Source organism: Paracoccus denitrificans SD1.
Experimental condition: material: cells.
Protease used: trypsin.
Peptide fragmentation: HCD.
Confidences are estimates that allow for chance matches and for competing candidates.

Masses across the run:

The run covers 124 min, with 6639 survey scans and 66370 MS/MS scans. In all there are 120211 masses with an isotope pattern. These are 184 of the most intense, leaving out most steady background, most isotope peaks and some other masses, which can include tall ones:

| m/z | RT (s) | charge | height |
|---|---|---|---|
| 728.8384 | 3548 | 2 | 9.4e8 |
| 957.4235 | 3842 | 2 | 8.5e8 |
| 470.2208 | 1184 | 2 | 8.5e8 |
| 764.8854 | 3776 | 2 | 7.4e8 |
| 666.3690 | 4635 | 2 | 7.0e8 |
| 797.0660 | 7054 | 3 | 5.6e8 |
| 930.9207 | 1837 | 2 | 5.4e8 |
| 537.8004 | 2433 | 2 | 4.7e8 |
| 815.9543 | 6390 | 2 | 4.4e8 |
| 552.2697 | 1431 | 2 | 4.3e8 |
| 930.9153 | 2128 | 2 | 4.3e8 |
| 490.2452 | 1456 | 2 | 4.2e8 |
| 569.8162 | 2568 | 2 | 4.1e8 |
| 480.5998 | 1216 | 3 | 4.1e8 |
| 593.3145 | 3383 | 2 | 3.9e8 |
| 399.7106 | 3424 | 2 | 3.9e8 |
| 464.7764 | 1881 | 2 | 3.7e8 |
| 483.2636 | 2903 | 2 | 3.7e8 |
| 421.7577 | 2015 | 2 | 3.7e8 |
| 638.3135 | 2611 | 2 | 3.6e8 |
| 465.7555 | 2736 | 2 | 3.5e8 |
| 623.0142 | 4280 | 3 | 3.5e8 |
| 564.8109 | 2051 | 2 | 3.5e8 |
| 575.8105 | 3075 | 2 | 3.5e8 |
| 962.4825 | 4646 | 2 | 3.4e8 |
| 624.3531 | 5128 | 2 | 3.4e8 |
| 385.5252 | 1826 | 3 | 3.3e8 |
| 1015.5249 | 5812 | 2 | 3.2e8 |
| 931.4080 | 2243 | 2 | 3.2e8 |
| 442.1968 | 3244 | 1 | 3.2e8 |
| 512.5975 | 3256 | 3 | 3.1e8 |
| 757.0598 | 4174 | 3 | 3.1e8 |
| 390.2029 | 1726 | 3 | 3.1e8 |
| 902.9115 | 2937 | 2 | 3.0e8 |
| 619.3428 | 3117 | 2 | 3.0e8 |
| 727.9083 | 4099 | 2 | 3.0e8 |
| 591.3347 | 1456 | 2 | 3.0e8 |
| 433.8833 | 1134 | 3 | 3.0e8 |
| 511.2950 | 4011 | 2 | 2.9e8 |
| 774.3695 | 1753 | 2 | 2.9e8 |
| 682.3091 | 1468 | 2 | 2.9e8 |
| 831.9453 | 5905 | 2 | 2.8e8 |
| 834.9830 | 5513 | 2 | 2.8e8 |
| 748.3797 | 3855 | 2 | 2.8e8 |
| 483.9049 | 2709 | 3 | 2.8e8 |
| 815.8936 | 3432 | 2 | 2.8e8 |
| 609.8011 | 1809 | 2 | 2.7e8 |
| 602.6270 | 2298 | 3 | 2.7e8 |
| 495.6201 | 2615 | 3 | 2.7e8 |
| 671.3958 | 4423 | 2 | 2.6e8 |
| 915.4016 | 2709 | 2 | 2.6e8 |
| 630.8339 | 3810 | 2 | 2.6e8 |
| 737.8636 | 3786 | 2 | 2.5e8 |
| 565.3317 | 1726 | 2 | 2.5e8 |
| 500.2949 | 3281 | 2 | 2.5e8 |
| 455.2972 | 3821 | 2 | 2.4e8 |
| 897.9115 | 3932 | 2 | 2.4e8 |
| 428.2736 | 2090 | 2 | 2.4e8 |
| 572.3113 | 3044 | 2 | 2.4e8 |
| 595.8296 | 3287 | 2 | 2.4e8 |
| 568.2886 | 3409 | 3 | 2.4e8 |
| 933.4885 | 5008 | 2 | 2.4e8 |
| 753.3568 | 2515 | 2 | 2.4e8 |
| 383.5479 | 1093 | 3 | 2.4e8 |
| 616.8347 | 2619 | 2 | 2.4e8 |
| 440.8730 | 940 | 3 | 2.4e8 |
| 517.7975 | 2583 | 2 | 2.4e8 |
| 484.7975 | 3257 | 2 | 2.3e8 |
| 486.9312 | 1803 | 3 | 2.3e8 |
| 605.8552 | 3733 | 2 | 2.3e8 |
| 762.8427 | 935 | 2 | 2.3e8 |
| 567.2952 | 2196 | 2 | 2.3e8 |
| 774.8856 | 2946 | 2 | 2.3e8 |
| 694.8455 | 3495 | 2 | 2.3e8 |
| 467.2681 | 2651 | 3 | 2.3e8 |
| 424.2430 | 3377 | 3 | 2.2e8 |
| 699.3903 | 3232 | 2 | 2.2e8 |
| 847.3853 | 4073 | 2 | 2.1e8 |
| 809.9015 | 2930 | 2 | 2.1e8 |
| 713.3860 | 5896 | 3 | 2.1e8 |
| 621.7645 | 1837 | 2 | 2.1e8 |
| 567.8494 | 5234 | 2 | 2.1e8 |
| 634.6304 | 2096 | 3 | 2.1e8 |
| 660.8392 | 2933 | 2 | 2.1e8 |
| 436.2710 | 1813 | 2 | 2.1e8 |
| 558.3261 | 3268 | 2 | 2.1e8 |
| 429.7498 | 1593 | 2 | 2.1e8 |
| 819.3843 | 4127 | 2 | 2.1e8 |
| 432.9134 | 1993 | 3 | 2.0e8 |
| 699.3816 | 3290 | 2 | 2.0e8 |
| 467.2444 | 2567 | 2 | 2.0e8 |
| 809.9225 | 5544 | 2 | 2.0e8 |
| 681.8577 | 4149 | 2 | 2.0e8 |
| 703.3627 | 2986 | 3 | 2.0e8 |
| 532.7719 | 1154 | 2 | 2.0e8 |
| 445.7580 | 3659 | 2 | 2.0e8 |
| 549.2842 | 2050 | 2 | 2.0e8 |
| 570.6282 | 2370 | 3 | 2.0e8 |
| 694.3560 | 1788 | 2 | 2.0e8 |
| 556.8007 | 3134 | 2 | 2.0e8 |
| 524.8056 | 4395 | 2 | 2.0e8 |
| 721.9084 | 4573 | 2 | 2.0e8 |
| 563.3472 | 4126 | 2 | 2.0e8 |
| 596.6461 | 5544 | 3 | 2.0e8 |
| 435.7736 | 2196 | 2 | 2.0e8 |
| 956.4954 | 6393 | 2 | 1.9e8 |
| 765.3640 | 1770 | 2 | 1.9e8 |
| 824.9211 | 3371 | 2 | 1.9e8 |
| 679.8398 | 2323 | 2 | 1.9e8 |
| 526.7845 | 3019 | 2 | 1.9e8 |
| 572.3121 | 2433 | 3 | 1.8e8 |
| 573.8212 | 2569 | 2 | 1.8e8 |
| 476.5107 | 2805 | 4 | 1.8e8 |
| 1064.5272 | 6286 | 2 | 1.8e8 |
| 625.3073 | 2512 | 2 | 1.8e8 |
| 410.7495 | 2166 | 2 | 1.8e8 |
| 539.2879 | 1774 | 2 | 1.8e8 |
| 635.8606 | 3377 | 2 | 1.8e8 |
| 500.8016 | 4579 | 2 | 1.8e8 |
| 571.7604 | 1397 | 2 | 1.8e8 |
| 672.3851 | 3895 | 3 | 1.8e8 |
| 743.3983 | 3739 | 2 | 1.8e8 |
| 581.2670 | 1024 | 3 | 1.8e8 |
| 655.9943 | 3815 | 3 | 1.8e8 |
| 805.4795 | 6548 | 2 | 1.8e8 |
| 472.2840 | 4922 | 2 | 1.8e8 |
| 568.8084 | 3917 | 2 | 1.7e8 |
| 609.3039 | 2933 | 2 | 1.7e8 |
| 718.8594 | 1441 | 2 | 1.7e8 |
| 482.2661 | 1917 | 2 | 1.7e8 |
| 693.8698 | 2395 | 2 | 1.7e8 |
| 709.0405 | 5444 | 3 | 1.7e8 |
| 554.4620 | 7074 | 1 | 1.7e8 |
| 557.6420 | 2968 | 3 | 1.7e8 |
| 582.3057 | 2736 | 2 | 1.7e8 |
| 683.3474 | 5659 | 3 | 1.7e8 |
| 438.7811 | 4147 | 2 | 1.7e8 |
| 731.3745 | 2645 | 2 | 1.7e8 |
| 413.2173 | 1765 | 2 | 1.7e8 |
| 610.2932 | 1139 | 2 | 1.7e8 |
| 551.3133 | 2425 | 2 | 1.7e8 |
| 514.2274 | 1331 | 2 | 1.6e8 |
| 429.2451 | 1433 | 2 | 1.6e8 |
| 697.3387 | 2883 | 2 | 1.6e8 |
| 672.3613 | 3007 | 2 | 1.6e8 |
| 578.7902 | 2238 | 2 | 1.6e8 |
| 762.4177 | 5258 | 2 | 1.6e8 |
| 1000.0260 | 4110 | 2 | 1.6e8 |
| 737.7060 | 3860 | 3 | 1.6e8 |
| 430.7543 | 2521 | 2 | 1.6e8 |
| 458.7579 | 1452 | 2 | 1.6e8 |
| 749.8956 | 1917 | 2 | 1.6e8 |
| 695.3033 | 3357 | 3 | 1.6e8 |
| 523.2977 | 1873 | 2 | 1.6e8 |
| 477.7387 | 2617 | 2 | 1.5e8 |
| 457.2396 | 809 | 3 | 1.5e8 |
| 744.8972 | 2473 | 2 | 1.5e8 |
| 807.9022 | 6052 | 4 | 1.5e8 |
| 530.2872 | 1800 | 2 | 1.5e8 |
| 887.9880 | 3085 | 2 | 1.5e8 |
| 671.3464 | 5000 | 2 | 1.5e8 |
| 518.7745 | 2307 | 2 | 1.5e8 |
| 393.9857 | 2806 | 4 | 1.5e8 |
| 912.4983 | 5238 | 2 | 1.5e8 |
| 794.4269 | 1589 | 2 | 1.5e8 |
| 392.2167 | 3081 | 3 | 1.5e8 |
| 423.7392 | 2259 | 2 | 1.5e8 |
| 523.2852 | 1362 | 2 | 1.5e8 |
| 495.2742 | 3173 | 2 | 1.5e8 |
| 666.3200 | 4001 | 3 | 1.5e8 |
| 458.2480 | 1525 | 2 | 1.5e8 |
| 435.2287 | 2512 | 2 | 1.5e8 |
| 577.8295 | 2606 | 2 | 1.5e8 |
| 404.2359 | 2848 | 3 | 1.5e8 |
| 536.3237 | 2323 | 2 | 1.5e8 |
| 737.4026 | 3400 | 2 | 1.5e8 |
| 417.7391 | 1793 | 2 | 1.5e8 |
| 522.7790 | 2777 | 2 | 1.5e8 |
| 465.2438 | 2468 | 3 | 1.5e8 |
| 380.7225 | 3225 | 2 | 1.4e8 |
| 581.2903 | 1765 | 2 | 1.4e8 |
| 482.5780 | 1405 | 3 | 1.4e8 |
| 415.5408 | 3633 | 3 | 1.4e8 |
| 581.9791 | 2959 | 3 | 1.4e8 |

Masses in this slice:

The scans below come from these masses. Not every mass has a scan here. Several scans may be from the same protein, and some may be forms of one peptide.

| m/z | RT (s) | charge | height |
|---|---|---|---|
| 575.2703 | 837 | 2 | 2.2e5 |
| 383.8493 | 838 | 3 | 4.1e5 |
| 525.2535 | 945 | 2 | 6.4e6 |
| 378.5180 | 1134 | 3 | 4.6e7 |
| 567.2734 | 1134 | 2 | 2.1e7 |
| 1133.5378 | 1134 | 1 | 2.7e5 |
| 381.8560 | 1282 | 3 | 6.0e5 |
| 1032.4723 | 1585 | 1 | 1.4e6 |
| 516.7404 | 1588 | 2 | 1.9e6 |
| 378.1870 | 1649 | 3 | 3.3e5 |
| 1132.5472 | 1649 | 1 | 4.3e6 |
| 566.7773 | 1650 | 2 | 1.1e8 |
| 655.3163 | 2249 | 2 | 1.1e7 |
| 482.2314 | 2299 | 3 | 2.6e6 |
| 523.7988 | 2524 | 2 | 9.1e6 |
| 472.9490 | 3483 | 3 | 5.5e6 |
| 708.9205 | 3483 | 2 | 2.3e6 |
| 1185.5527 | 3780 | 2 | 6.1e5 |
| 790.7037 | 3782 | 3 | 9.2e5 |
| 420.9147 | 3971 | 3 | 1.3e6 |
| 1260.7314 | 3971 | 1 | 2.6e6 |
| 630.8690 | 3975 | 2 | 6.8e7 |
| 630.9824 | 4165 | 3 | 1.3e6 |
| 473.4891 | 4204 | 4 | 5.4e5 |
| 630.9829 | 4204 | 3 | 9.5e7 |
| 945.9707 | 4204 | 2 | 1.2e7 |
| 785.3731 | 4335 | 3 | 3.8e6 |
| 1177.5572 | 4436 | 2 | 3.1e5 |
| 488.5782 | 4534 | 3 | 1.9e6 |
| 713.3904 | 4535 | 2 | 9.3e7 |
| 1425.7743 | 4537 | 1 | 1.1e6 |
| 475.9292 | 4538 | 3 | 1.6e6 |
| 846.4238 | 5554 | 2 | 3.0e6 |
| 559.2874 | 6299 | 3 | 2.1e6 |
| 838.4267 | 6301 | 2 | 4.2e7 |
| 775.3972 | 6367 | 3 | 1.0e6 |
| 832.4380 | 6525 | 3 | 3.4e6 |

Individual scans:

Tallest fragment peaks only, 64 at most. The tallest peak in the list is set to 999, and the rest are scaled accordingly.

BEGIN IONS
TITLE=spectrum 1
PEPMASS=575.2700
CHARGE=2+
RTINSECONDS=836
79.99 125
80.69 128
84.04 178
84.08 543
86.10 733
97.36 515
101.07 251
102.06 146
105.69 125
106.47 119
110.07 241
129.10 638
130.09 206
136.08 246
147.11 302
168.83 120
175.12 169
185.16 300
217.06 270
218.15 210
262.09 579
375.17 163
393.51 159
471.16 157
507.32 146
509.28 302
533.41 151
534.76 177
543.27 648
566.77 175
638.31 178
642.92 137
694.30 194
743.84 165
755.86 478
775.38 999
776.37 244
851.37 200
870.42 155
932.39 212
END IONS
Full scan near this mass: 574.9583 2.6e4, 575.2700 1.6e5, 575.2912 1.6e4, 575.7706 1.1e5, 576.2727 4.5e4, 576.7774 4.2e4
ID: M(+15.99)NIHEYQAK
Est. probability: 99%
Interpreted peaks: 147.11 y1; 218.15 y2; 509.28 y4; 638.31 y5; 775.38 y6; 262.09 b2; 375.17 b3; 932.39 b7; 129.10 y1-H2O; 130.09 y1-NH3; 543.27 prec-CH4SO^2+; 566.77 prec-NH3^2+; 84.04 Imm-E-H2O; 84.08 Imm-K-NH3; 86.10 Imm-L/I; 101.07 Imm-Q; 110.07 Imm-H; 136.08 Imm-Y

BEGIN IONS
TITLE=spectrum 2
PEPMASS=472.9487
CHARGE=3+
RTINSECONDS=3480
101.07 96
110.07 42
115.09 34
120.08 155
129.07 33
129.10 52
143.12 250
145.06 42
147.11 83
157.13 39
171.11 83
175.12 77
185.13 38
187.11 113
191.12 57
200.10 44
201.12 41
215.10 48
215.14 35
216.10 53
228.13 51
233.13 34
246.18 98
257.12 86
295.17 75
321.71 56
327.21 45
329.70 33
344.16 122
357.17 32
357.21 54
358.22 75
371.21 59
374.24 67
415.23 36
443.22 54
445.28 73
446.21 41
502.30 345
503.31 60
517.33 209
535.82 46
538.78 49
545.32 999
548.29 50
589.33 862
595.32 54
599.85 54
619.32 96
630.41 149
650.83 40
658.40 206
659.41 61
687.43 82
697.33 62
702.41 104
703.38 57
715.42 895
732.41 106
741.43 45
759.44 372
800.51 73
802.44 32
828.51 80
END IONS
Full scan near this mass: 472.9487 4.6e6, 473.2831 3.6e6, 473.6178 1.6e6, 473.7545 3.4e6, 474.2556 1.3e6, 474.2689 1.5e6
ID: RVAFALGLSGAQVK
Est. probability: 99%
Interpreted peaks: 147.11 y1; 246.18 y2; 374.24 y3; 445.28 y4; 502.30 y5; 589.33 y6; 295.17 y6^2+; 702.41 y7; 759.44 y8; 327.21 b3; 545.32 b5; 658.40 b6; 329.70 b6^2+; 715.42 b7; 358.22 b7^2+; 828.51 b8; 129.10 y1-H2O; 357.21 y3-NH3; 741.43 y8-H2O; 371.21 y8-H2O^2+; 120.08 b2-NH3^2+; 517.33 a5; 630.41 a6; 687.43 a7; 800.51 a8; 129.07 internal-GA; 143.12 internal-VA-CO; 145.06 internal-SG; 157.13 internal-AL-CO; 171.11 internal-VA; 185.13 internal-AL; 200.10 internal-AQ; 201.12 internal-LS; 216.10 internal-SGA; 228.13 internal-QV; 257.12 internal-GAQ; 344.16 internal-SGAQ; 101.07 Imm-Q

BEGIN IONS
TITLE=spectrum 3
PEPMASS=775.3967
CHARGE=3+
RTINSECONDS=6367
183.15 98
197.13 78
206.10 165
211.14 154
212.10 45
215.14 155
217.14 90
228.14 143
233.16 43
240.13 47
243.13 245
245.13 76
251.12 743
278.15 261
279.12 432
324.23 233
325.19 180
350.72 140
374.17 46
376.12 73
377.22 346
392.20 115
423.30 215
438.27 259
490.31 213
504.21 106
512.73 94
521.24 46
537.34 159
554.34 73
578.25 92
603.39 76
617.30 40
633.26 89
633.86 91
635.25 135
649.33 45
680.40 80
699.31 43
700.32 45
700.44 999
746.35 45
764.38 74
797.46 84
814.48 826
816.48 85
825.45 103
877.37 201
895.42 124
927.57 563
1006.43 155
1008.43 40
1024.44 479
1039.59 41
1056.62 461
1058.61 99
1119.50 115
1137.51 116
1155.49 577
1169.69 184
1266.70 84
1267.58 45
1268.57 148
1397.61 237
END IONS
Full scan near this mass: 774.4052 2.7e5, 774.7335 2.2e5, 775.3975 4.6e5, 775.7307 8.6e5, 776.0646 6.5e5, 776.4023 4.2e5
ID: MFIEKDMEMLEINPLIVMK
Est. probability: 99%
Interpreted peaks: 278.15 y2; 377.22 y3; 490.31 y4; 603.39 y5; 700.44 y6; 350.72 y6^2+; 814.48 y7; 927.57 y8; 1056.62 y9; 1169.69 y10; 279.12 b2; 392.20 b3; 521.24 b4; 649.33 b5; 1024.44 b8; 512.73 b8^2+; 1155.49 b9; 578.25 b9^2+; 1268.57 b10; 1397.61 b11; 699.31 b11^2+; 797.46 y7-NH3; 1039.59 y9-NH3; 746.35 b6-H2O; 374.17 b6-NH3^2+; 1006.43 b8-H2O; 504.21 b8-NH3^2+; 251.12 a2; 183.15 internal-PL-CO; 211.14 internal-PL; 212.10 internal-NP; 215.14 internal-IE-CO; 217.14 internal-ML-CO; 228.14 internal-IN; 243.13 internal-IE; 245.13 internal-ML; 324.23 internal-PLI; 325.19 internal-INP; 376.12 internal-DME; 423.30 internal-PLIV; 438.27 internal-INPL; 554.34 internal-PLIVM

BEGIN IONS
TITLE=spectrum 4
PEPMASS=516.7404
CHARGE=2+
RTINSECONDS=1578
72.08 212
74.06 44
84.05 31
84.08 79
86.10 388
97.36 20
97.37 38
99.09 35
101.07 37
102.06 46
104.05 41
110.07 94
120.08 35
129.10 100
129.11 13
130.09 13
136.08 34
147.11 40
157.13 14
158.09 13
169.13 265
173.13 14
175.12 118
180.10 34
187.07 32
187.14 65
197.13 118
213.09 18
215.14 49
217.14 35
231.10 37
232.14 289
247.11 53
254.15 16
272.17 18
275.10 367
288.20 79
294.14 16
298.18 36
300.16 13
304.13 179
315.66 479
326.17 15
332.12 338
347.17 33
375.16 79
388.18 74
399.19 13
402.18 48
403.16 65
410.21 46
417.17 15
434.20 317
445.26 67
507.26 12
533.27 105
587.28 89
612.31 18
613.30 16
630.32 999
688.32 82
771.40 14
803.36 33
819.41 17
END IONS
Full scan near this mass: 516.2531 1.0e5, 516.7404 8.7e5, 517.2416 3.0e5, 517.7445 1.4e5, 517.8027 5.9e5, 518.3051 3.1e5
ID: (-17.03)-QYGAPVSDGR
Est. probability: 99%
Interpreted peaks: 175.12 y1; 232.14 y2; 347.17 y3; 434.20 y4; 533.27 y5; 630.32 y6; 315.66 y6^2+; 275.10 b2; 332.12 b3; 403.16 b4; 158.09 y1-NH3; 417.17 y4-NH3; 612.31 y6-H2O; 613.30 y6-NH3; 84.05 a1; 247.11 a2; 304.13 a3; 169.13 internal-PV-CO; 197.13 internal-PV; 399.19 internal-PVSD; 72.08 Imm-V; 101.07 Imm-Q; 136.08 Imm-Y

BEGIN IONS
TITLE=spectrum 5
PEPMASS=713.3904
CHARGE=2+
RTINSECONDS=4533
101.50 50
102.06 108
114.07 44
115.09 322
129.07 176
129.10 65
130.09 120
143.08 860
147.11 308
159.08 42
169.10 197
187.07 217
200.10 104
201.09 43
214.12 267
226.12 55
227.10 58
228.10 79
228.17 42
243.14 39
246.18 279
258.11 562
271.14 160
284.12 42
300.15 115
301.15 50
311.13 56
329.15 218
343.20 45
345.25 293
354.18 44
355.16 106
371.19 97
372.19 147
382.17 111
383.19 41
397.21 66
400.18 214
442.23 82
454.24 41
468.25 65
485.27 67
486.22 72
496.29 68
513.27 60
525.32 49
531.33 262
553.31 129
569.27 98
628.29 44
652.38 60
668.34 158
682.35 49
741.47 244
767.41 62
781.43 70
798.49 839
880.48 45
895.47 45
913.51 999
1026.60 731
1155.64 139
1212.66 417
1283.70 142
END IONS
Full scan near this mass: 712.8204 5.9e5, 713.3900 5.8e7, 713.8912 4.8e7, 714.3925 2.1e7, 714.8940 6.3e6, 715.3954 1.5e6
ID: AAAGELDGPLWVVK
Est. probability: 99%
Interpreted peaks: 147.11 y1; 246.18 y2; 345.25 y3; 531.33 y4; 741.47 y6; 798.49 y7; 913.51 y8; 1026.60 y9; 1155.64 y10; 1212.66 y11; 1283.70 y12; 143.08 b2; 214.12 b3; 271.14 b4; 400.18 b5; 513.27 b6; 628.29 b7; 129.10 y1-H2O; 130.09 y1-NH3; 228.17 y2-H2O; 382.17 b5-H2O; 115.09 a2; 372.19 a5; 485.27 a6; 129.07 internal-AG; 159.08 internal-GE-CO; 187.07 internal-GE; 200.10 internal-AAG; 258.11 internal-AGE; 300.15 internal-GEL; 329.15 internal-AAGE; 371.19 internal-AGEL; 383.19 internal-LDGP; 454.24 internal-GPLW; 496.29 internal-PLWV; 102.06 Imm-E

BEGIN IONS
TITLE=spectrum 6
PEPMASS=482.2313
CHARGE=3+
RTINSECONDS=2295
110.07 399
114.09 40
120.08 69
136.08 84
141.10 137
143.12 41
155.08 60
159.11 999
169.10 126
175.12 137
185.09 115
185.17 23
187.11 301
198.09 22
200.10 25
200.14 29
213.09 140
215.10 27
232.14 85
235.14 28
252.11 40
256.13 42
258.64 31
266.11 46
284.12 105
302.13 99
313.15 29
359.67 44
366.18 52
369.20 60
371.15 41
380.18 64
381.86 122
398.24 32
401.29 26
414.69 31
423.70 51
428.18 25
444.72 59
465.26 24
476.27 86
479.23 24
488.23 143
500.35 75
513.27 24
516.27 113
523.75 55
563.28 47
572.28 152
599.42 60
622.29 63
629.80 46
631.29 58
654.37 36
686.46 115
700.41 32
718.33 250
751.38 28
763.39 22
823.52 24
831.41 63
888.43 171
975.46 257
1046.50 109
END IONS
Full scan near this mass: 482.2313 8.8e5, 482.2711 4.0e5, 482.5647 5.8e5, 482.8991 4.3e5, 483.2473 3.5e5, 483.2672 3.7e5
ID: SVDPASGLSDFHGR
Est. probability: 99%
Interpreted peaks: 175.12 y1; 232.14 y2; 369.20 y3; 516.27 y4; 258.64 y4^2+; 631.29 y5; 718.33 y6; 359.67 y6^2+; 831.41 y7; 888.43 y8; 444.72 y8^2+; 975.46 y9; 488.23 y9^2+; 1046.50 y10; 523.75 y10^2+; 572.28 y11^2+; 381.86 y11^3+; 629.80 y12^2+; 187.11 b2; 302.13 b3; 479.23 y9-H2O^2+; 563.28 y11-H2O^2+; 169.10 b2-H2O; 284.12 b3-H2O; 159.11 a2; 185.09 internal-DP-CO; 213.09 internal-DP; 215.10 internal-VD; 256.13 internal-PAS; 313.15 internal-PASG; 371.15 internal-DPAS; 513.27 internal-PASGLS; 110.07 Imm-H; 120.08 Imm-F

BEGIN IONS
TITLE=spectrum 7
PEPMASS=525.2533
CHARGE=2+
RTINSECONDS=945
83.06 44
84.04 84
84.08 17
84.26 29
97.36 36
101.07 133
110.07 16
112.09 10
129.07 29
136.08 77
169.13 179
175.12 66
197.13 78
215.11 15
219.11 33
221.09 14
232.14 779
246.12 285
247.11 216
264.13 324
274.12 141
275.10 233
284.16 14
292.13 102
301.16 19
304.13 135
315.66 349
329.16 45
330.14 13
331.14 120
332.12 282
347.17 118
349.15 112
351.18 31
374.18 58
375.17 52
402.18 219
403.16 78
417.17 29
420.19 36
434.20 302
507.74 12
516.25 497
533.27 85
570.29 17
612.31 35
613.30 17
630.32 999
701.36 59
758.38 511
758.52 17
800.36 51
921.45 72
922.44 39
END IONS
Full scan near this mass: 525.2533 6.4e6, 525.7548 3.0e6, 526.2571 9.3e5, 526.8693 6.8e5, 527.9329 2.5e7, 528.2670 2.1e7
Relative to scan 4, the neutral mass is about 17.03 Da heavier. Recurring here: scan 4's y1, y2, y3, y4, y5, y6 and y6^2+. Moved by the same mass: that scan's b2 to 292.13, b3 to 349.15, b4 to 420.19.
ID: QYGAPVSDGR
Est. probability: 99%
Interpreted peaks: 175.12 y1; 232.14 y2; 347.17 y3; 434.20 y4; 533.27 y5; 630.32 y6; 315.66 y6^2+; 701.36 y7; 351.18 y7^2+; 758.38 y8; 921.45 y9; 292.13 b2; 349.15 b3; 420.19 b4; 215.11 y2-NH3; 329.16 y3-H2O; 417.17 y4-NH3; 612.31 y6-H2O; 613.30 y6-NH3; 274.12 b2-H2O; 275.10 b2-NH3; 331.14 b3-H2O; 332.12 b3-NH3; 402.18 b4-H2O; 403.16 b4-NH3; 800.36 b8-H2O; 101.07 a1; 264.13 a2; 516.25 prec-H2O^2+; 129.07 internal-GA; 169.13 internal-PV-CO; 197.13 internal-PV; 221.09 internal-YG; 284.16 internal-PVS; 84.04 Imm-Q-NH3; 112.09 Imm-R-NH3; 136.08 Imm-Y

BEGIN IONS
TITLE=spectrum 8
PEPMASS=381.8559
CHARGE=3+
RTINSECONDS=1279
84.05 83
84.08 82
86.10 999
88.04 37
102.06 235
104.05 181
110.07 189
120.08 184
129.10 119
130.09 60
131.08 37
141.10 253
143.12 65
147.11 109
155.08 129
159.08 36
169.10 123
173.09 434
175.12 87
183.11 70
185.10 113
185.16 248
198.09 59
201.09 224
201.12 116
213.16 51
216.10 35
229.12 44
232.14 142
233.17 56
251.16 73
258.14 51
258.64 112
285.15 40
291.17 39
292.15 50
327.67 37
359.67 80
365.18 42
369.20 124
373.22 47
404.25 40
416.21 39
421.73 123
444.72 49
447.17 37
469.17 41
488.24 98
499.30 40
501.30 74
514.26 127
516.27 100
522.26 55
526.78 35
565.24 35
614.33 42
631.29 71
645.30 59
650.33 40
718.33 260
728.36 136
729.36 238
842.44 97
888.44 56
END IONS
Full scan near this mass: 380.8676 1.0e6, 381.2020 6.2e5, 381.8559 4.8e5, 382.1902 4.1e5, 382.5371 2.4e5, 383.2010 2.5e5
Against scan 6, the neutral mass is about 301.13 Da lighter. Recurring here: scan 6's y4, y4^2+, y5, y6, y6^2+, y8, y8^2+ and y9^2+.
ID: PASGLSDFHGR
Est. probability: 99%
Interpreted peaks: 175.12 y1; 232.14 y2; 369.20 y3; 185.10 y3^2+; 516.27 y4; 258.64 y4^2+; 631.29 y5; 718.33 y6; 359.67 y6^2+; 416.21 y7^2+; 888.44 y8; 444.72 y8^2+; 488.24 y9^2+; 169.10 b2; 141.10 a2; 131.08 internal-AS-CO; 159.08 internal-AS; 183.11 internal-LS-H2O; 198.09 internal-ASG-H2O; 201.12 internal-LS; 216.10 internal-ASG; 258.14 internal-SGL; 86.10 Imm-L/I; 88.04 Imm-D; 110.07 Imm-H; 120.08 Imm-F

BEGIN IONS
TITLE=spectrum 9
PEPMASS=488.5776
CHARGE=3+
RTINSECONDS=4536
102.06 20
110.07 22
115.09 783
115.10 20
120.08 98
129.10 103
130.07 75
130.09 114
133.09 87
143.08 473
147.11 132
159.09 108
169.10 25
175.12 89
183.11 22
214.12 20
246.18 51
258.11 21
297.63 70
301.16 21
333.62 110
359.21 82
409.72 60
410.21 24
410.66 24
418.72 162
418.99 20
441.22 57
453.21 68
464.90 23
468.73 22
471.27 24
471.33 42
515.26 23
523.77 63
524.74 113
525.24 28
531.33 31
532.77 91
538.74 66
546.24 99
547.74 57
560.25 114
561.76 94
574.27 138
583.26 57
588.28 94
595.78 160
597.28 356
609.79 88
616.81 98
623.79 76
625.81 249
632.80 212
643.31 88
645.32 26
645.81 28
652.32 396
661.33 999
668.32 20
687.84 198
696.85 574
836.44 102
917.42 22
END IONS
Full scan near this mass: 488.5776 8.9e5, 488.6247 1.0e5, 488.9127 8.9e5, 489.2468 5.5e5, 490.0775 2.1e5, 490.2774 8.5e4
ID: unassigned

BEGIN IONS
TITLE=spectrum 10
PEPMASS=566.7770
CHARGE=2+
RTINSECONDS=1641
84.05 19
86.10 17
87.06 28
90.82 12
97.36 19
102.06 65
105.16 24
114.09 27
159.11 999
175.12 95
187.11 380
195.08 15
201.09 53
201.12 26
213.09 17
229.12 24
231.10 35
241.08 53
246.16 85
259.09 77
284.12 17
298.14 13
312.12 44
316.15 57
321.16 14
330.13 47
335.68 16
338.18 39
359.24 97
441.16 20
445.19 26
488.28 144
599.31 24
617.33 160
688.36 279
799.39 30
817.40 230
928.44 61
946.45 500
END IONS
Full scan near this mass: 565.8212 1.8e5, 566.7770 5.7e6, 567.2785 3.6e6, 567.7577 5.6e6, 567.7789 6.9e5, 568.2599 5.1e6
ID: SVEEAEELAR
Est. probability: 99%
Interpreted peaks: 175.12 y1; 246.16 y2; 359.24 y3; 488.28 y4; 617.33 y5; 688.36 y6; 817.40 y7; 946.45 y8; 187.11 b2; 316.15 b3; 445.19 b4; 599.31 y5-H2O; 335.68 y6-H2O^2+; 799.39 y7-H2O; 928.44 y8-H2O; 298.14 b3-H2O; 159.11 a2; 201.09 internal-EA; 201.12 internal-VE-CO; 229.12 internal-VE; 231.10 internal-EE-CO; 241.08 internal-EE-H2O; 259.09 internal-EE; 312.12 internal-EEA-H2O; 330.13 internal-EEA; 84.05 Imm-E-H2O; 86.10 Imm-L/I; 102.06 Imm-E

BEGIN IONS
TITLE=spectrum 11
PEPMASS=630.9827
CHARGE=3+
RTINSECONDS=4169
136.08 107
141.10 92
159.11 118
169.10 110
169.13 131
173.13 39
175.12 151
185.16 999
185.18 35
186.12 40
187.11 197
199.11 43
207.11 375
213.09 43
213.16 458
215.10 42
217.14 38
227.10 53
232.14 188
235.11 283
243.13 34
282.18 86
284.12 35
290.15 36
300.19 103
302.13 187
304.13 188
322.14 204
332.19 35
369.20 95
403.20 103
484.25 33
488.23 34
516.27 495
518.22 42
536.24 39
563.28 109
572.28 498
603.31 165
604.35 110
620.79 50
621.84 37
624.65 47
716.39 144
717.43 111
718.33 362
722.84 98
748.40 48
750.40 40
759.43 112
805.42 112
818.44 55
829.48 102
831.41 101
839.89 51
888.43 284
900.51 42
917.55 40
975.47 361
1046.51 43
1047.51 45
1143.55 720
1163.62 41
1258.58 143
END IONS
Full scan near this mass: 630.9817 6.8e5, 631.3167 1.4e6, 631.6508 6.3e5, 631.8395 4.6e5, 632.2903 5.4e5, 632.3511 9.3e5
Against scan 6, the neutral mass is about 446.25 Da heavier. Shared peaks include scan 6's y4, y6, y7, y8, y9, y9^2+, y10 and y11^2+.
ID: IVSFSVDPASGLSDFHGR
Est. probability: 99%
Interpreted peaks: 175.12 y1; 232.14 y2; 369.20 y3; 516.27 y4; 718.33 y6; 831.41 y7; 888.43 y8; 975.47 y9; 488.23 y9^2+; 1046.51 y10; 1143.55 y11; 572.28 y11^2+; 1258.58 y12; 722.84 y14^2+; 213.16 b2; 300.19 b3; 563.28 y11-H2O^2+; 620.79 y12-H2O^2+; 282.18 b3-H2O; 185.16 a2; 141.10 internal-PA-CO; 159.11 internal-VS-CO; 169.10 internal-PA; 187.11 internal-VS; 207.11 internal-SF-CO; 213.09 internal-DP; 215.10 internal-VD; 235.11 internal-SF; 284.12 internal-DPA; 302.13 internal-SVD; 304.13 internal-SFS-H2O; 322.14 internal-SFS; 1047.51 y10 iso1

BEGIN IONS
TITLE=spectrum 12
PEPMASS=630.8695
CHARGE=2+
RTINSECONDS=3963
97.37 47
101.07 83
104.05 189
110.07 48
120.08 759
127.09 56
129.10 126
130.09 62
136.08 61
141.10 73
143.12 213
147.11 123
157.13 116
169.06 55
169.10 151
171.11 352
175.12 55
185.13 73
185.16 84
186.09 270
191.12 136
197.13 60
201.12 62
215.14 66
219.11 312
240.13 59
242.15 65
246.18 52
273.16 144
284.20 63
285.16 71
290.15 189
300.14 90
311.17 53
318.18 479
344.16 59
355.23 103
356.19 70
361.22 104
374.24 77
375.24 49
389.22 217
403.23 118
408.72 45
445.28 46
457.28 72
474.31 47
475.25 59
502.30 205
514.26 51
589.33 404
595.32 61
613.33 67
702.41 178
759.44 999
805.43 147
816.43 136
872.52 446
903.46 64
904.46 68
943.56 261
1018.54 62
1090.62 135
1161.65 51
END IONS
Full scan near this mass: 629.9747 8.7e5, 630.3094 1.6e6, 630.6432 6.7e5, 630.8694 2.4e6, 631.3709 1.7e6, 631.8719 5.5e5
Relative to scan 2, this peptide measures about 156.10 Da lighter. Shared peaks include that scan's y1, y2, y3, y4, y6 and y7. Moved by the same mass: that scan's b3 to 171.11 (b2 here), b5 to 389.22 (b4 here), b6 to 502.30 (b5 here).
ID: VAFALGLSGAQVK
Est. probability: 99%
Interpreted peaks: 147.11 y1; 246.18 y2; 374.24 y3; 445.28 y4; 589.33 y6; 702.41 y7; 872.52 y9; 943.56 y10; 1090.62 y11; 1161.65 y12; 171.11 b2; 318.18 b3; 389.22 b4; 502.30 b5; 759.44 b8; 129.10 y1-H2O; 130.09 y1-NH3; 143.12 a2; 361.22 a4; 474.31 a5; 157.13 internal-AL-CO; 185.13 internal-AL; 191.12 internal-AF-CO; 201.12 internal-LS; 219.11 internal-AF; 242.15 internal-ALG; 284.20 internal-LGL; 290.15 internal-AFA; 344.16 internal-SGAQ; 355.23 internal-ALGL; 403.23 internal-AFAL; 101.07 Imm-Q; 120.08 Imm-F
Probably co-isolated: ANVAAPAMMQSPMLDAAAK (3+), giving 186.09 b2; 285.16 b3; 356.19 b4; 475.25 y5; 816.43 y8; 903.46 y9

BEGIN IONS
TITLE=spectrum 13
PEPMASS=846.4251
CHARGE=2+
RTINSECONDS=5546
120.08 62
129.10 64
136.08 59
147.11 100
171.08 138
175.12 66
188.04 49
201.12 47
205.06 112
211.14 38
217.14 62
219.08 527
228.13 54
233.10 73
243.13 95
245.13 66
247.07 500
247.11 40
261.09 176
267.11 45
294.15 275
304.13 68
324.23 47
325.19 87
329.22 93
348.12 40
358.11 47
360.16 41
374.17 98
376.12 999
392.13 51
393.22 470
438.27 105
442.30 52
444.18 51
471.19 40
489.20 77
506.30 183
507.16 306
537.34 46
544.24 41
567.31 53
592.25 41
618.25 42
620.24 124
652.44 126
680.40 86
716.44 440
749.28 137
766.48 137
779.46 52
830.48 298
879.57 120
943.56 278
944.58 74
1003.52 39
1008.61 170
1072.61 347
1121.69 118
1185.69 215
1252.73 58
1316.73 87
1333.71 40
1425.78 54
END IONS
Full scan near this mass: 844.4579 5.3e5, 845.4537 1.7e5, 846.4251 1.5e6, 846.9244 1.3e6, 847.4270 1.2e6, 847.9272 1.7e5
ID: DMEMLEINPLIVM(+15.99)K
Est. probability: 99%
Interpreted peaks: 147.11 y1; 294.15 y2; 393.22 y3; 506.30 y4; 716.44 y6; 830.48 y7; 943.56 y8; 1072.61 y9; 1185.69 y10; 1316.73 y11; 247.07 b2; 376.12 b3; 507.16 b4; 620.24 b5; 749.28 b6; 129.10 y1-H2O; 329.22 y3-CH4SO; 442.30 y4-CH4SO; 652.44 y6-CH4SO; 766.48 y7-CH4SO; 879.57 y8-CH4SO; 1008.61 y9-CH4SO; 1121.69 y10-CH4SO; 1252.73 y11-CH4SO; 358.11 b3-H2O; 219.08 a2; 348.12 a3; 592.25 a5; 211.14 internal-PL; 217.14 internal-ML-CO; 228.13 internal-IN; 233.10 internal-ME-CO; 243.13 internal-LE; 245.13 internal-ML; 247.11 internal-VM(+15.99); 261.09 internal-ME; 324.23 internal-PLI; 325.19 internal-INP; 374.17 internal-EML; 392.13 internal-MEM; 438.27 internal-INPL

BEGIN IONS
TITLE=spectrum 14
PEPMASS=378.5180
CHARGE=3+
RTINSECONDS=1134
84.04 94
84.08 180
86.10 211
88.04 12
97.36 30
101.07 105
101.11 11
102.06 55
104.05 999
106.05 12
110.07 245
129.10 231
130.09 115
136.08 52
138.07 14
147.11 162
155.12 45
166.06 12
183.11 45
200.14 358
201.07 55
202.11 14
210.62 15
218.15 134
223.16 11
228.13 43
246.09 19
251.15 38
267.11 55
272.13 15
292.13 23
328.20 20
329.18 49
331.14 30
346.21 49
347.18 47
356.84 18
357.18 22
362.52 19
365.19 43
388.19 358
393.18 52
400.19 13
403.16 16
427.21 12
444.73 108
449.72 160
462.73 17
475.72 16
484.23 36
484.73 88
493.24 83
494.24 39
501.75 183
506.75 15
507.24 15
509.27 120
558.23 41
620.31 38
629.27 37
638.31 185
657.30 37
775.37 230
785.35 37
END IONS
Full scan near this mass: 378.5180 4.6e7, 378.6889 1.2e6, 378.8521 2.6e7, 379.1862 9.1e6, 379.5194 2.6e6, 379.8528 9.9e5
Relative to scan 1, the neutral mass is about 15.99 Da lighter. Recurring here: that scan's y1, y2, y4, y5 and y6. Shifted by that mass: that scan's b2 to 246.09.
ID: MNIHEYQAK
Est. probability: 99%
Interpreted peaks: 147.11 y1; 218.15 y2; 346.21 y3; 509.27 y4; 638.31 y5; 775.37 y6; 388.19 y6^2+; 444.73 y7^2+; 501.75 y8^2+; 246.09 b2; 129.10 y1-H2O; 130.09 y1-NH3; 200.14 y2-H2O; 328.20 y3-H2O; 329.18 y3-NH3; 620.31 y5-H2O; 493.24 y8-NH3^2+; 223.16 internal-IH-CO; 228.13 internal-NI; 251.15 internal-IH; 267.11 internal-HE; 292.13 internal-YQ; 365.19 internal-NIH; 494.24 internal-NIHE; 558.23 internal-HEYQ; 84.04 Imm-E-H2O; 84.08 Imm-K-NH3; 86.10 Imm-L/I; 101.07 Imm-Q; 101.11 Imm-K; 102.06 Imm-E; 104.05 Imm-M; 110.07 Imm-H; 136.08 Imm-Y

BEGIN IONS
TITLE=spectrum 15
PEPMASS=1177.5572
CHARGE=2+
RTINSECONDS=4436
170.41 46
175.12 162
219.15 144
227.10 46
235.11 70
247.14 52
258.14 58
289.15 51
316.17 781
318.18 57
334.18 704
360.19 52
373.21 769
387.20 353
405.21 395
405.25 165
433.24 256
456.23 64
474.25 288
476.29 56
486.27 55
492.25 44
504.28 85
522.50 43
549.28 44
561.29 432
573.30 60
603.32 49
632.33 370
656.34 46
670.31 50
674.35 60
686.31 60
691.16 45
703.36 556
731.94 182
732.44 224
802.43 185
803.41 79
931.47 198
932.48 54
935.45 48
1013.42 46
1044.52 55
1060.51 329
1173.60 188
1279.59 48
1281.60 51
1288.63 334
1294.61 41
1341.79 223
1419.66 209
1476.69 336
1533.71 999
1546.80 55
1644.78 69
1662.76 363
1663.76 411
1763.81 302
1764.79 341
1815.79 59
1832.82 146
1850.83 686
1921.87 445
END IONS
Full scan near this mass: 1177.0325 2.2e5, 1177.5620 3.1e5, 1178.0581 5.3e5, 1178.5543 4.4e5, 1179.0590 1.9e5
ID: VSFVASTEGGMDIEEVAASTPEK
Est. probability: 99%
Interpreted peaks: 373.21 y3; 474.25 y4; 561.29 y5; 632.33 y6; 703.36 y7; 802.43 y8; 931.47 y9; 1060.51 y10; 1173.60 y11; 1288.63 y12; 1419.66 y13; 1476.69 y14; 1533.71 y15; 1662.76 y16; 1763.81 y17; 1850.83 y18; 1921.87 y19; 334.18 b3; 433.24 b4; 504.28 b5; 935.45 b10; 1294.61 b13; 258.14 y2-H2O; 1832.82 y18-H2O; 316.17 b3-H2O; 486.27 b5-H2O; 573.30 b6-H2O; 674.35 b7-H2O; 405.25 a4; 476.29 a5; 219.15 internal-FV-CO; 227.10 internal-PE; 235.11 internal-SF; 247.14 internal-FV; 318.18 internal-FVA; 1663.76 y16 iso1

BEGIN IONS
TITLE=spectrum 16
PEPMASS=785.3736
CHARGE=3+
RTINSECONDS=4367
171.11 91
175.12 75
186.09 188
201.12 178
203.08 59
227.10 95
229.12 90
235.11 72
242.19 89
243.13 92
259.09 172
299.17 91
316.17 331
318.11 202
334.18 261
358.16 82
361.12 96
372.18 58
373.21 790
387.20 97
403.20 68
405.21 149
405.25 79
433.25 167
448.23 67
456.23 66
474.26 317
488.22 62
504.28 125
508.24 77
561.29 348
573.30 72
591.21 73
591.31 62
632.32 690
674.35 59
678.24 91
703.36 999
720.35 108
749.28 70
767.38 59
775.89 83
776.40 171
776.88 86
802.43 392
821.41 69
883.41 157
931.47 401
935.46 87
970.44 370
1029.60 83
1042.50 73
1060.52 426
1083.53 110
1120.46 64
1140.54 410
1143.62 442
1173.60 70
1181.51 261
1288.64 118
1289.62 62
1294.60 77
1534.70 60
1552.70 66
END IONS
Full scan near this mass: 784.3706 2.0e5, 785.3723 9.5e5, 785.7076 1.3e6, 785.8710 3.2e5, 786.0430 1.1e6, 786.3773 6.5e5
Same neutral mass as scan 15, at another charge. Shared peaks include scan 15's y5, y6, y7, y8, y9, y10, y11 and y12.
ID: VSFVASTEGGMDIEEVAASTPEK
Est. probability: 99%
Interpreted peaks: 373.21 y3; 474.26 y4; 561.29 y5; 632.32 y6; 703.36 y7; 802.43 y8; 931.47 y9; 1060.52 y10; 1173.60 y11; 1288.64 y12; 334.18 b3; 433.25 b4; 504.28 b5; 591.31 b6; 821.41 b8; 1181.51 b12; 1294.60 b13; 1552.70 b15; 229.12 y4-NH3^2+; 1042.50 y10-H2O; 316.17 b3-H2O; 573.30 b6-H2O; 674.35 b7-H2O; 405.25 a4; 171.11 internal-VA; 227.10 internal-PE; 235.11 internal-SF; 243.13 internal-IE; 259.09 internal-EE; 358.16 internal-DIE; 361.12 internal-GGMD; 372.18 internal-IEE

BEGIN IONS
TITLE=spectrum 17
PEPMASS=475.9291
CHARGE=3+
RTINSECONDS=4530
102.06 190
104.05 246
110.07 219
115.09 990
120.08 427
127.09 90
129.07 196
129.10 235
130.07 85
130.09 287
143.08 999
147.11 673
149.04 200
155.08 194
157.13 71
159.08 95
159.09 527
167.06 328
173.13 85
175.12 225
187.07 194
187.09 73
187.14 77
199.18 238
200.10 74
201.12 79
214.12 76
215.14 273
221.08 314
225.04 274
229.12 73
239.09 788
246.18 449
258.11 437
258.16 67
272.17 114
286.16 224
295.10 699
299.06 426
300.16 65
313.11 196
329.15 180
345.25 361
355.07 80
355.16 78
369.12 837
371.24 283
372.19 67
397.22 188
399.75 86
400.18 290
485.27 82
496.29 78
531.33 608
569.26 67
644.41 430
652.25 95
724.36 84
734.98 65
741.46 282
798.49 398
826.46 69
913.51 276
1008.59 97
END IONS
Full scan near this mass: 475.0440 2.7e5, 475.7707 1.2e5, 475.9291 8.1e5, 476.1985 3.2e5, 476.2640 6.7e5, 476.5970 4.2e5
Same neutral mass as scan 5, at another charge and at about the same time. The peaks in common include scan 5's b5, y1, y2, y3, y4, y6, y7 and y8.
ID: AAAGELDGPLWVVK
Est. probability: 99%
Interpreted peaks: 147.11 y1; 246.18 y2; 345.25 y3; 173.13 y3^2+; 531.33 y4; 644.41 y5; 741.46 y6; 371.24 y6^2+; 798.49 y7; 399.75 y7^2+; 913.51 y8; 143.08 b2; 214.12 b3; 400.18 b5; 129.10 y1-H2O; 130.09 y1-NH3; 1008.59 y9-H2O; 115.09 a2; 372.19 a5; 127.09 internal-GP-CO; 129.07 internal-AG; 155.08 internal-GP; 187.07 internal-GE; 200.10 internal-AAG; 201.12 internal-LD-CO; 229.12 internal-LD; 258.11 internal-AGE; 258.16 internal-WV-CO; 286.16 internal-WV; 300.16 internal-GEL; 329.15 internal-AAGE; 397.22 internal-PLW; 496.29 internal-PLWV; 102.06 Imm-E; 159.09 Imm-W

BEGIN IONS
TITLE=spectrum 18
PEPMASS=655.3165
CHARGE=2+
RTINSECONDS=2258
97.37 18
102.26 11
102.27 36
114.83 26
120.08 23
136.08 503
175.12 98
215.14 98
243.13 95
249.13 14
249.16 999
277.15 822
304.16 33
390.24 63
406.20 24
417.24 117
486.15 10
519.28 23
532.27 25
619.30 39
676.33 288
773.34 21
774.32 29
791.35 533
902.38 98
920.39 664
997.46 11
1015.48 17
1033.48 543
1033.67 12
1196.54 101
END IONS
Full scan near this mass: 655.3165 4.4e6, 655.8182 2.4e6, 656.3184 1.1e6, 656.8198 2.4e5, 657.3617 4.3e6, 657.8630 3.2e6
ID: IYIEDGSDIER
Est. probability: 99%
Interpreted peaks: 175.12 y1; 304.16 y2; 417.24 y3; 532.27 y4; 619.30 y5; 676.33 y6; 791.35 y7; 920.39 y8; 1033.48 y9; 1196.54 y10; 277.15 b2; 390.24 b3; 519.28 b4; 773.34 y7-H2O; 774.32 y7-NH3; 902.38 y8-H2O; 249.16 a2; 215.14 internal-IE-CO; 243.13 internal-IE; 406.20 internal-YIE; 136.08 Imm-Y

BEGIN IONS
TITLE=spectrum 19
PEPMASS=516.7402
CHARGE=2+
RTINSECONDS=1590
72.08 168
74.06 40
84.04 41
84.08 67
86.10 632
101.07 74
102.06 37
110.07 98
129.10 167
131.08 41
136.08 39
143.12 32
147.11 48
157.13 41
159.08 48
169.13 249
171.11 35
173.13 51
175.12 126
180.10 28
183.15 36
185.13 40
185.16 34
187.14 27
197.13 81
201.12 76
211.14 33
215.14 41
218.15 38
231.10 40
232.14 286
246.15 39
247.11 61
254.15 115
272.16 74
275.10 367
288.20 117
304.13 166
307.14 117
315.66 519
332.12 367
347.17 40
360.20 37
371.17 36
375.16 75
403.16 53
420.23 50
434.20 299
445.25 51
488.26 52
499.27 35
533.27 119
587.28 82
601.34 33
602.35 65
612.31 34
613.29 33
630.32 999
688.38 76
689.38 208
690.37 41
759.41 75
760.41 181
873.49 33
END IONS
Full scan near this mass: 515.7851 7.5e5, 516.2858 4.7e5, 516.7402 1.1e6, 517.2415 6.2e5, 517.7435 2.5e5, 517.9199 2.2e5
The same precursor as scan 4 and at about the same time. The peaks in common include that scan's b4, y1, y2, y3, y4, y5, y6 and y6^2+.
ID: (-17.03)-QYGAPVSDGR
Est. probability: 99%
Interpreted peaks: 175.12 y1; 232.14 y2; 347.17 y3; 434.20 y4; 533.27 y5; 630.32 y6; 315.66 y6^2+; 275.10 b2; 332.12 b3; 403.16 b4; 612.31 y6-H2O; 613.29 y6-NH3; 84.04 a1; 247.11 a2; 304.13 a3; 169.13 internal-PV-CO; 197.13 internal-PV; 72.08 Imm-V; 101.07 Imm-Q; 136.08 Imm-Y
Probably co-isolated: ASLASLQQGR (2+), giving 159.08 b2; 360.20 y3; 488.26 y4; 601.34 y5; 688.38 y6; 759.41 y7

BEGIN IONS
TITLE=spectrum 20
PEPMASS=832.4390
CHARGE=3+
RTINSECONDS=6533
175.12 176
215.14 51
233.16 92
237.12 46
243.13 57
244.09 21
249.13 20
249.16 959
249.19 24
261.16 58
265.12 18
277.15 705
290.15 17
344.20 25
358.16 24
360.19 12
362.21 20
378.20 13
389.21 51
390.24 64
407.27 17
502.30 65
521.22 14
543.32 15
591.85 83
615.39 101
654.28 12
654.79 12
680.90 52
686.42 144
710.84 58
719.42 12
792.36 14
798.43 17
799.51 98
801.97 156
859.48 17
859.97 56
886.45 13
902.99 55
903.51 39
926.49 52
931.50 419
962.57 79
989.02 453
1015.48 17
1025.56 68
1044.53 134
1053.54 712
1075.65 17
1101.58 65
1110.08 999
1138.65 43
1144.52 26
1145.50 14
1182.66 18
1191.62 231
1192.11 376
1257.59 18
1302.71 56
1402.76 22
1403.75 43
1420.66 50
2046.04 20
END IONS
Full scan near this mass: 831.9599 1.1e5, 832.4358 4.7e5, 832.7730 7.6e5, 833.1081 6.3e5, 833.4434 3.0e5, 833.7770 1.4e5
Against scan 18, the neutral mass is about 1185.68 Da heavier. Recurring here: scan 18's b2, b3 and y1.
ID: IYIEDGSDIERELYLALLVDR
Est. probability: 99%
Interpreted peaks: 175.12 y1; 290.15 y2; 389.21 y3; 502.30 y4; 615.39 y5; 686.42 y6; 799.51 y7; 962.57 y8; 1075.65 y9; 680.90 y11^2+; 801.97 y13^2+; 859.48 y14^2+; 902.99 y15^2+; 931.50 y16^2+; 989.02 y17^2+; 1053.54 y18^2+; 1110.08 y19^2+; 1191.62 y20^2+; 277.15 b2; 390.24 b3; 1420.66 b12; 710.84 b12^2+; 1044.53 y18-H2O^2+; 1101.58 y19-NH3^2+; 249.16 a2; 215.14 internal-IE-CO; 243.13 internal-IE; 358.16 internal-IED; 521.22 internal-YIED; 1192.11 y20^2+ iso1
Probably co-isolated: FLTYLVQDYLFLK (2+), giving 261.16 b2; 362.21 b3; 407.27 y3; 926.49 y7; 1025.56 y8; 1138.65 y9; 1402.76 y11

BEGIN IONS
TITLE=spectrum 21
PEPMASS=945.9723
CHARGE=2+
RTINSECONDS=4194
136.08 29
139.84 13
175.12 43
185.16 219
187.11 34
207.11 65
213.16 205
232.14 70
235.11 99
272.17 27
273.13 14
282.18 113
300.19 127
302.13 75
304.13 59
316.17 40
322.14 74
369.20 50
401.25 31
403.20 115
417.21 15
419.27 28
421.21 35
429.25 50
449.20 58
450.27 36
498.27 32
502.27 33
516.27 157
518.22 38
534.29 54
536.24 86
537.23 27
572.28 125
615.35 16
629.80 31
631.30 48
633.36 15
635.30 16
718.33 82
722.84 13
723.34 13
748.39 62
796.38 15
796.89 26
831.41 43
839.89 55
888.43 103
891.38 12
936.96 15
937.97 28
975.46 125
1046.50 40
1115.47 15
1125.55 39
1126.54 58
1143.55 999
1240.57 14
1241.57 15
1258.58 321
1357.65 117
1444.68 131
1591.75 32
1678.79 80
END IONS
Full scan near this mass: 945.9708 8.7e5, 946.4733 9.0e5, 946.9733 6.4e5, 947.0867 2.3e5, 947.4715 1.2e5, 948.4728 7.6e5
The same neutral mass as scan 11, at another charge and at about the same time. Recurring here: that scan's y7, y8, y9, y10, y11, y11^2+, y12 and y14^2+.
ID: IVSFSVDPASGLSDFHGR
Est. probability: 99%
Interpreted peaks: 175.12 y1; 232.14 y2; 369.20 y3; 516.27 y4; 631.30 y5; 718.33 y6; 831.41 y7; 888.43 y8; 975.46 y9; 1046.50 y10; 1143.55 y11; 572.28 y11^2+; 1258.58 y12; 629.80 y12^2+; 1357.65 y13; 1444.68 y14; 722.84 y14^2+; 1591.75 y15; 796.38 y15^2+; 1678.79 y16; 839.89 y16^2+; 213.16 b2; 300.19 b3; 534.29 b5; 633.36 b6; 748.39 b7; 1125.55 y11-H2O; 1240.57 y12-H2O; 1241.57 y12-NH3; 282.18 b3-H2O; 429.25 b4-H2O; 615.35 b6-H2O; 185.16 a2; 936.96 prec-H2O^2+; 187.11 internal-VS; 207.11 internal-SF-CO; 235.11 internal-SF; 302.13 internal-SVD; 304.13 internal-SFS-H2O; 322.14 internal-SFS; 421.21 internal-VSFS; 449.20 internal-FSVD; 723.34 y14^2+ iso1; 796.89 y15^2+ iso1

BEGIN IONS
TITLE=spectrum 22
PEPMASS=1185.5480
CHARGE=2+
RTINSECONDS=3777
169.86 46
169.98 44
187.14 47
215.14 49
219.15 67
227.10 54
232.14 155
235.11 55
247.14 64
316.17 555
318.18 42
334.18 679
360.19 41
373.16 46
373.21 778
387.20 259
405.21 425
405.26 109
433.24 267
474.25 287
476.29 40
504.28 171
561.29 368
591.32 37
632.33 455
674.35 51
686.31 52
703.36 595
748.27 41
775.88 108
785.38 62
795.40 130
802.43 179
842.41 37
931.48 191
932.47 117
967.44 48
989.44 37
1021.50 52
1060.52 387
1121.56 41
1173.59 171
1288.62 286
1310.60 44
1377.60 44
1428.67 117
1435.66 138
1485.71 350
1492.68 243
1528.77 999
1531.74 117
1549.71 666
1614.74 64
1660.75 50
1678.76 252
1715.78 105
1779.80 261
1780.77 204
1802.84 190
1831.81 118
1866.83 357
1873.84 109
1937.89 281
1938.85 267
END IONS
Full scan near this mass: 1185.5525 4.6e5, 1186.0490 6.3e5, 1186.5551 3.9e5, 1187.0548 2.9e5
Relative to scan 15, the neutral mass is about 15.98 Da heavier. Shared peaks include that scan's y5, y6, y7, y8, y9, y10, y11 and y12. Moved by the same mass: that scan's b13 to 1310.60, y13 to 1435.66, y14 to 1492.68, y15 to 1549.71, y16 to 1678.76.
ID: VSFVASTEGGM(+15.99)DIEEVAASTPEK
Est. probability: 99%
Interpreted peaks: 373.21 y3; 474.25 y4; 561.29 y5; 632.33 y6; 703.36 y7; 802.43 y8; 931.48 y9; 1060.52 y10; 1173.59 y11; 1288.62 y12; 1435.66 y13; 1492.68 y14; 1549.71 y15; 1678.76 y16; 1779.80 y17; 1866.83 y18; 1937.89 y19; 334.18 b3; 433.24 b4; 504.28 b5; 591.32 b6; 1310.60 b13; 1485.71 y15-CH4SO; 1614.74 y16-CH4SO; 1660.75 y16-H2O; 1802.84 y18-CH4SO; 316.17 b3-H2O; 674.35 b7-H2O; 476.29 a5; 219.15 internal-FV-CO; 227.10 internal-PE; 235.11 internal-SF; 247.14 internal-FV; 318.18 internal-FVA

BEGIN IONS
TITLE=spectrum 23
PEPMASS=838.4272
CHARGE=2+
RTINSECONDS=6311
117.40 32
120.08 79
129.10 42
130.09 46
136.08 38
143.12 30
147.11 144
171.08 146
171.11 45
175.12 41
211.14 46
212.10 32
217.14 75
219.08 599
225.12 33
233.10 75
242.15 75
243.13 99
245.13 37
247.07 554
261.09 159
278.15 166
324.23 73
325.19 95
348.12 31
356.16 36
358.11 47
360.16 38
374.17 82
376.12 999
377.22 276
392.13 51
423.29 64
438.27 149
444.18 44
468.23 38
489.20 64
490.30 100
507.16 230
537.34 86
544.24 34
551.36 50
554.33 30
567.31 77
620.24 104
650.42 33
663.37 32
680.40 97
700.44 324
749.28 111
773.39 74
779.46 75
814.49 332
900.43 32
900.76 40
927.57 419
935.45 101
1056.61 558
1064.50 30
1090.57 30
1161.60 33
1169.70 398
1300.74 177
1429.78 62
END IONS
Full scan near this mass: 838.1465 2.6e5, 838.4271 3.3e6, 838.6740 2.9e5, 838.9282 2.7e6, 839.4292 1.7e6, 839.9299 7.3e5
Against scan 13, this peptide measures about 16.00 Da lighter. Shared peaks include that scan's b2, b3, b4, b5, b6 and y1. Shifted by that mass: that scan's y2 to 278.15, y3 to 377.22, y4 to 490.30, y6 to 700.44, y7 to 814.49.
ID: DMEMLEINPLIVMK
Est. probability: 99%
Interpreted peaks: 147.11 y1; 278.15 y2; 377.22 y3; 490.30 y4; 700.44 y6; 814.49 y7; 927.57 y8; 1056.61 y9; 1169.70 y10; 1300.74 y11; 1429.78 y12; 247.07 b2; 376.12 b3; 507.16 b4; 620.24 b5; 749.28 b6; 129.10 y1-H2O; 130.09 y1-NH3; 358.11 b3-H2O; 219.08 a2; 348.12 a3; 211.14 internal-PL; 212.10 internal-NP; 217.14 internal-ML-CO; 225.12 internal-LE-H2O; 233.10 internal-ME-CO; 243.13 internal-LE; 245.13 internal-ML; 261.09 internal-ME; 324.23 internal-PLI; 325.19 internal-INP; 356.16 internal-EML-H2O; 374.17 internal-EML; 392.13 internal-MEM; 423.29 internal-PLIV; 438.27 internal-INPL; 554.33 internal-PLIVM

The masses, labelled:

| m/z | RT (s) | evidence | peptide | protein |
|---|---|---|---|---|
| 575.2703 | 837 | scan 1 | M(+15.99)NIHEYQAK | sucC |
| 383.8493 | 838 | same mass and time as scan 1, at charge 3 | M(+15.99)NIHEYQAK | sucC |
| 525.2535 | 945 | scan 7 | QYGAPVSDGR | sucC |
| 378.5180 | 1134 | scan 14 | MNIHEYQAK | sucC |
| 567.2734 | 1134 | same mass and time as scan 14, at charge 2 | MNIHEYQAK | sucC |
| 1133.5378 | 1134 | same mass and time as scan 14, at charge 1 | MNIHEYQAK | sucC |
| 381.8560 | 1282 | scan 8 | PASGLSDFHGR | sucC |
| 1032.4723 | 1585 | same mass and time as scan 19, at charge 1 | (-17.03)-QYGAPVSDGR | sucC |
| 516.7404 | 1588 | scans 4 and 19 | (-17.03)-QYGAPVSDGR | sucC |
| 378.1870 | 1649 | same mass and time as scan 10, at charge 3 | SVEEAEELAR | sucC |
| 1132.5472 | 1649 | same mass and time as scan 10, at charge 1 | SVEEAEELAR | sucC |
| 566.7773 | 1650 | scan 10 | SVEEAEELAR | sucC |
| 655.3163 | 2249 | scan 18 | IYIEDGSDIER | sucC |
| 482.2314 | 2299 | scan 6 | SVDPASGLSDFHGR | sucC |
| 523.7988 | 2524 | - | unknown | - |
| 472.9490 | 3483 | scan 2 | RVAFALGLSGAQVK | sucC |
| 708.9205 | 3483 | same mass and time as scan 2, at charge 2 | RVAFALGLSGAQVK | sucC |
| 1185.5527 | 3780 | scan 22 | VSFVASTEGGM(+15.99)DIEEVAASTPEK | sucC |
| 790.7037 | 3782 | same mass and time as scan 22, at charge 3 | VSFVASTEGGM(+15.99)DIEEVAASTPEK | sucC |
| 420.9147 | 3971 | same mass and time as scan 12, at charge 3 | VAFALGLSGAQVK | sucC |
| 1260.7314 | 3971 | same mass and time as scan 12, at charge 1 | VAFALGLSGAQVK | sucC |
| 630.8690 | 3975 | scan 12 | VAFALGLSGAQVK | sucC |
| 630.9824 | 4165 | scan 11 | IVSFSVDPASGLSDFHGR | sucC |
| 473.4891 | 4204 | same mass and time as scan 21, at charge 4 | IVSFSVDPASGLSDFHGR | sucC |
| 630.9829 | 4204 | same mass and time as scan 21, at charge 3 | IVSFSVDPASGLSDFHGR | sucC |
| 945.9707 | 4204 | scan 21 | IVSFSVDPASGLSDFHGR | sucC |
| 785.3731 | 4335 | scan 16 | VSFVASTEGGMDIEEVAASTPEK | sucC |
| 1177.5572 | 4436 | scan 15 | VSFVASTEGGMDIEEVAASTPEK | sucC |
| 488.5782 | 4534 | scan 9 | unknown | - |
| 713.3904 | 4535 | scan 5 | AAAGELDGPLWVVK | sucC |
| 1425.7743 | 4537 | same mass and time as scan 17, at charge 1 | AAAGELDGPLWVVK | sucC |
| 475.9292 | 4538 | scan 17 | AAAGELDGPLWVVK | sucC |
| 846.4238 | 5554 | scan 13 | DMEMLEINPLIVM(+15.99)K | sucC |
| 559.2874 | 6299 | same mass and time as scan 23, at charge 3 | DMEMLEINPLIVMK | sucC |
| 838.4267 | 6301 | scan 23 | DMEMLEINPLIVMK | sucC |
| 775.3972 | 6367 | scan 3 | MFIEKDMEMLEINPLIVMK | sucC |
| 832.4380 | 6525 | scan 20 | IYIEDGSDIERELYLALLVDR | sucC |

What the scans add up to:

- Scans 1, 2, 3, 4, 5, 6, 7, 8, 10, 11, 12, 13, 14, 15, 16, 17, 18, 19, 20, 21, 22 and 23: 14 peptides of Succinate--CoA ligase [ADP-forming] subunit beta (sucC, A1AZH7). These scans cover residues 1-9, 14-23, 33-46, 75-84, 106-126, 131-185 and 197-215 of its 397 residues.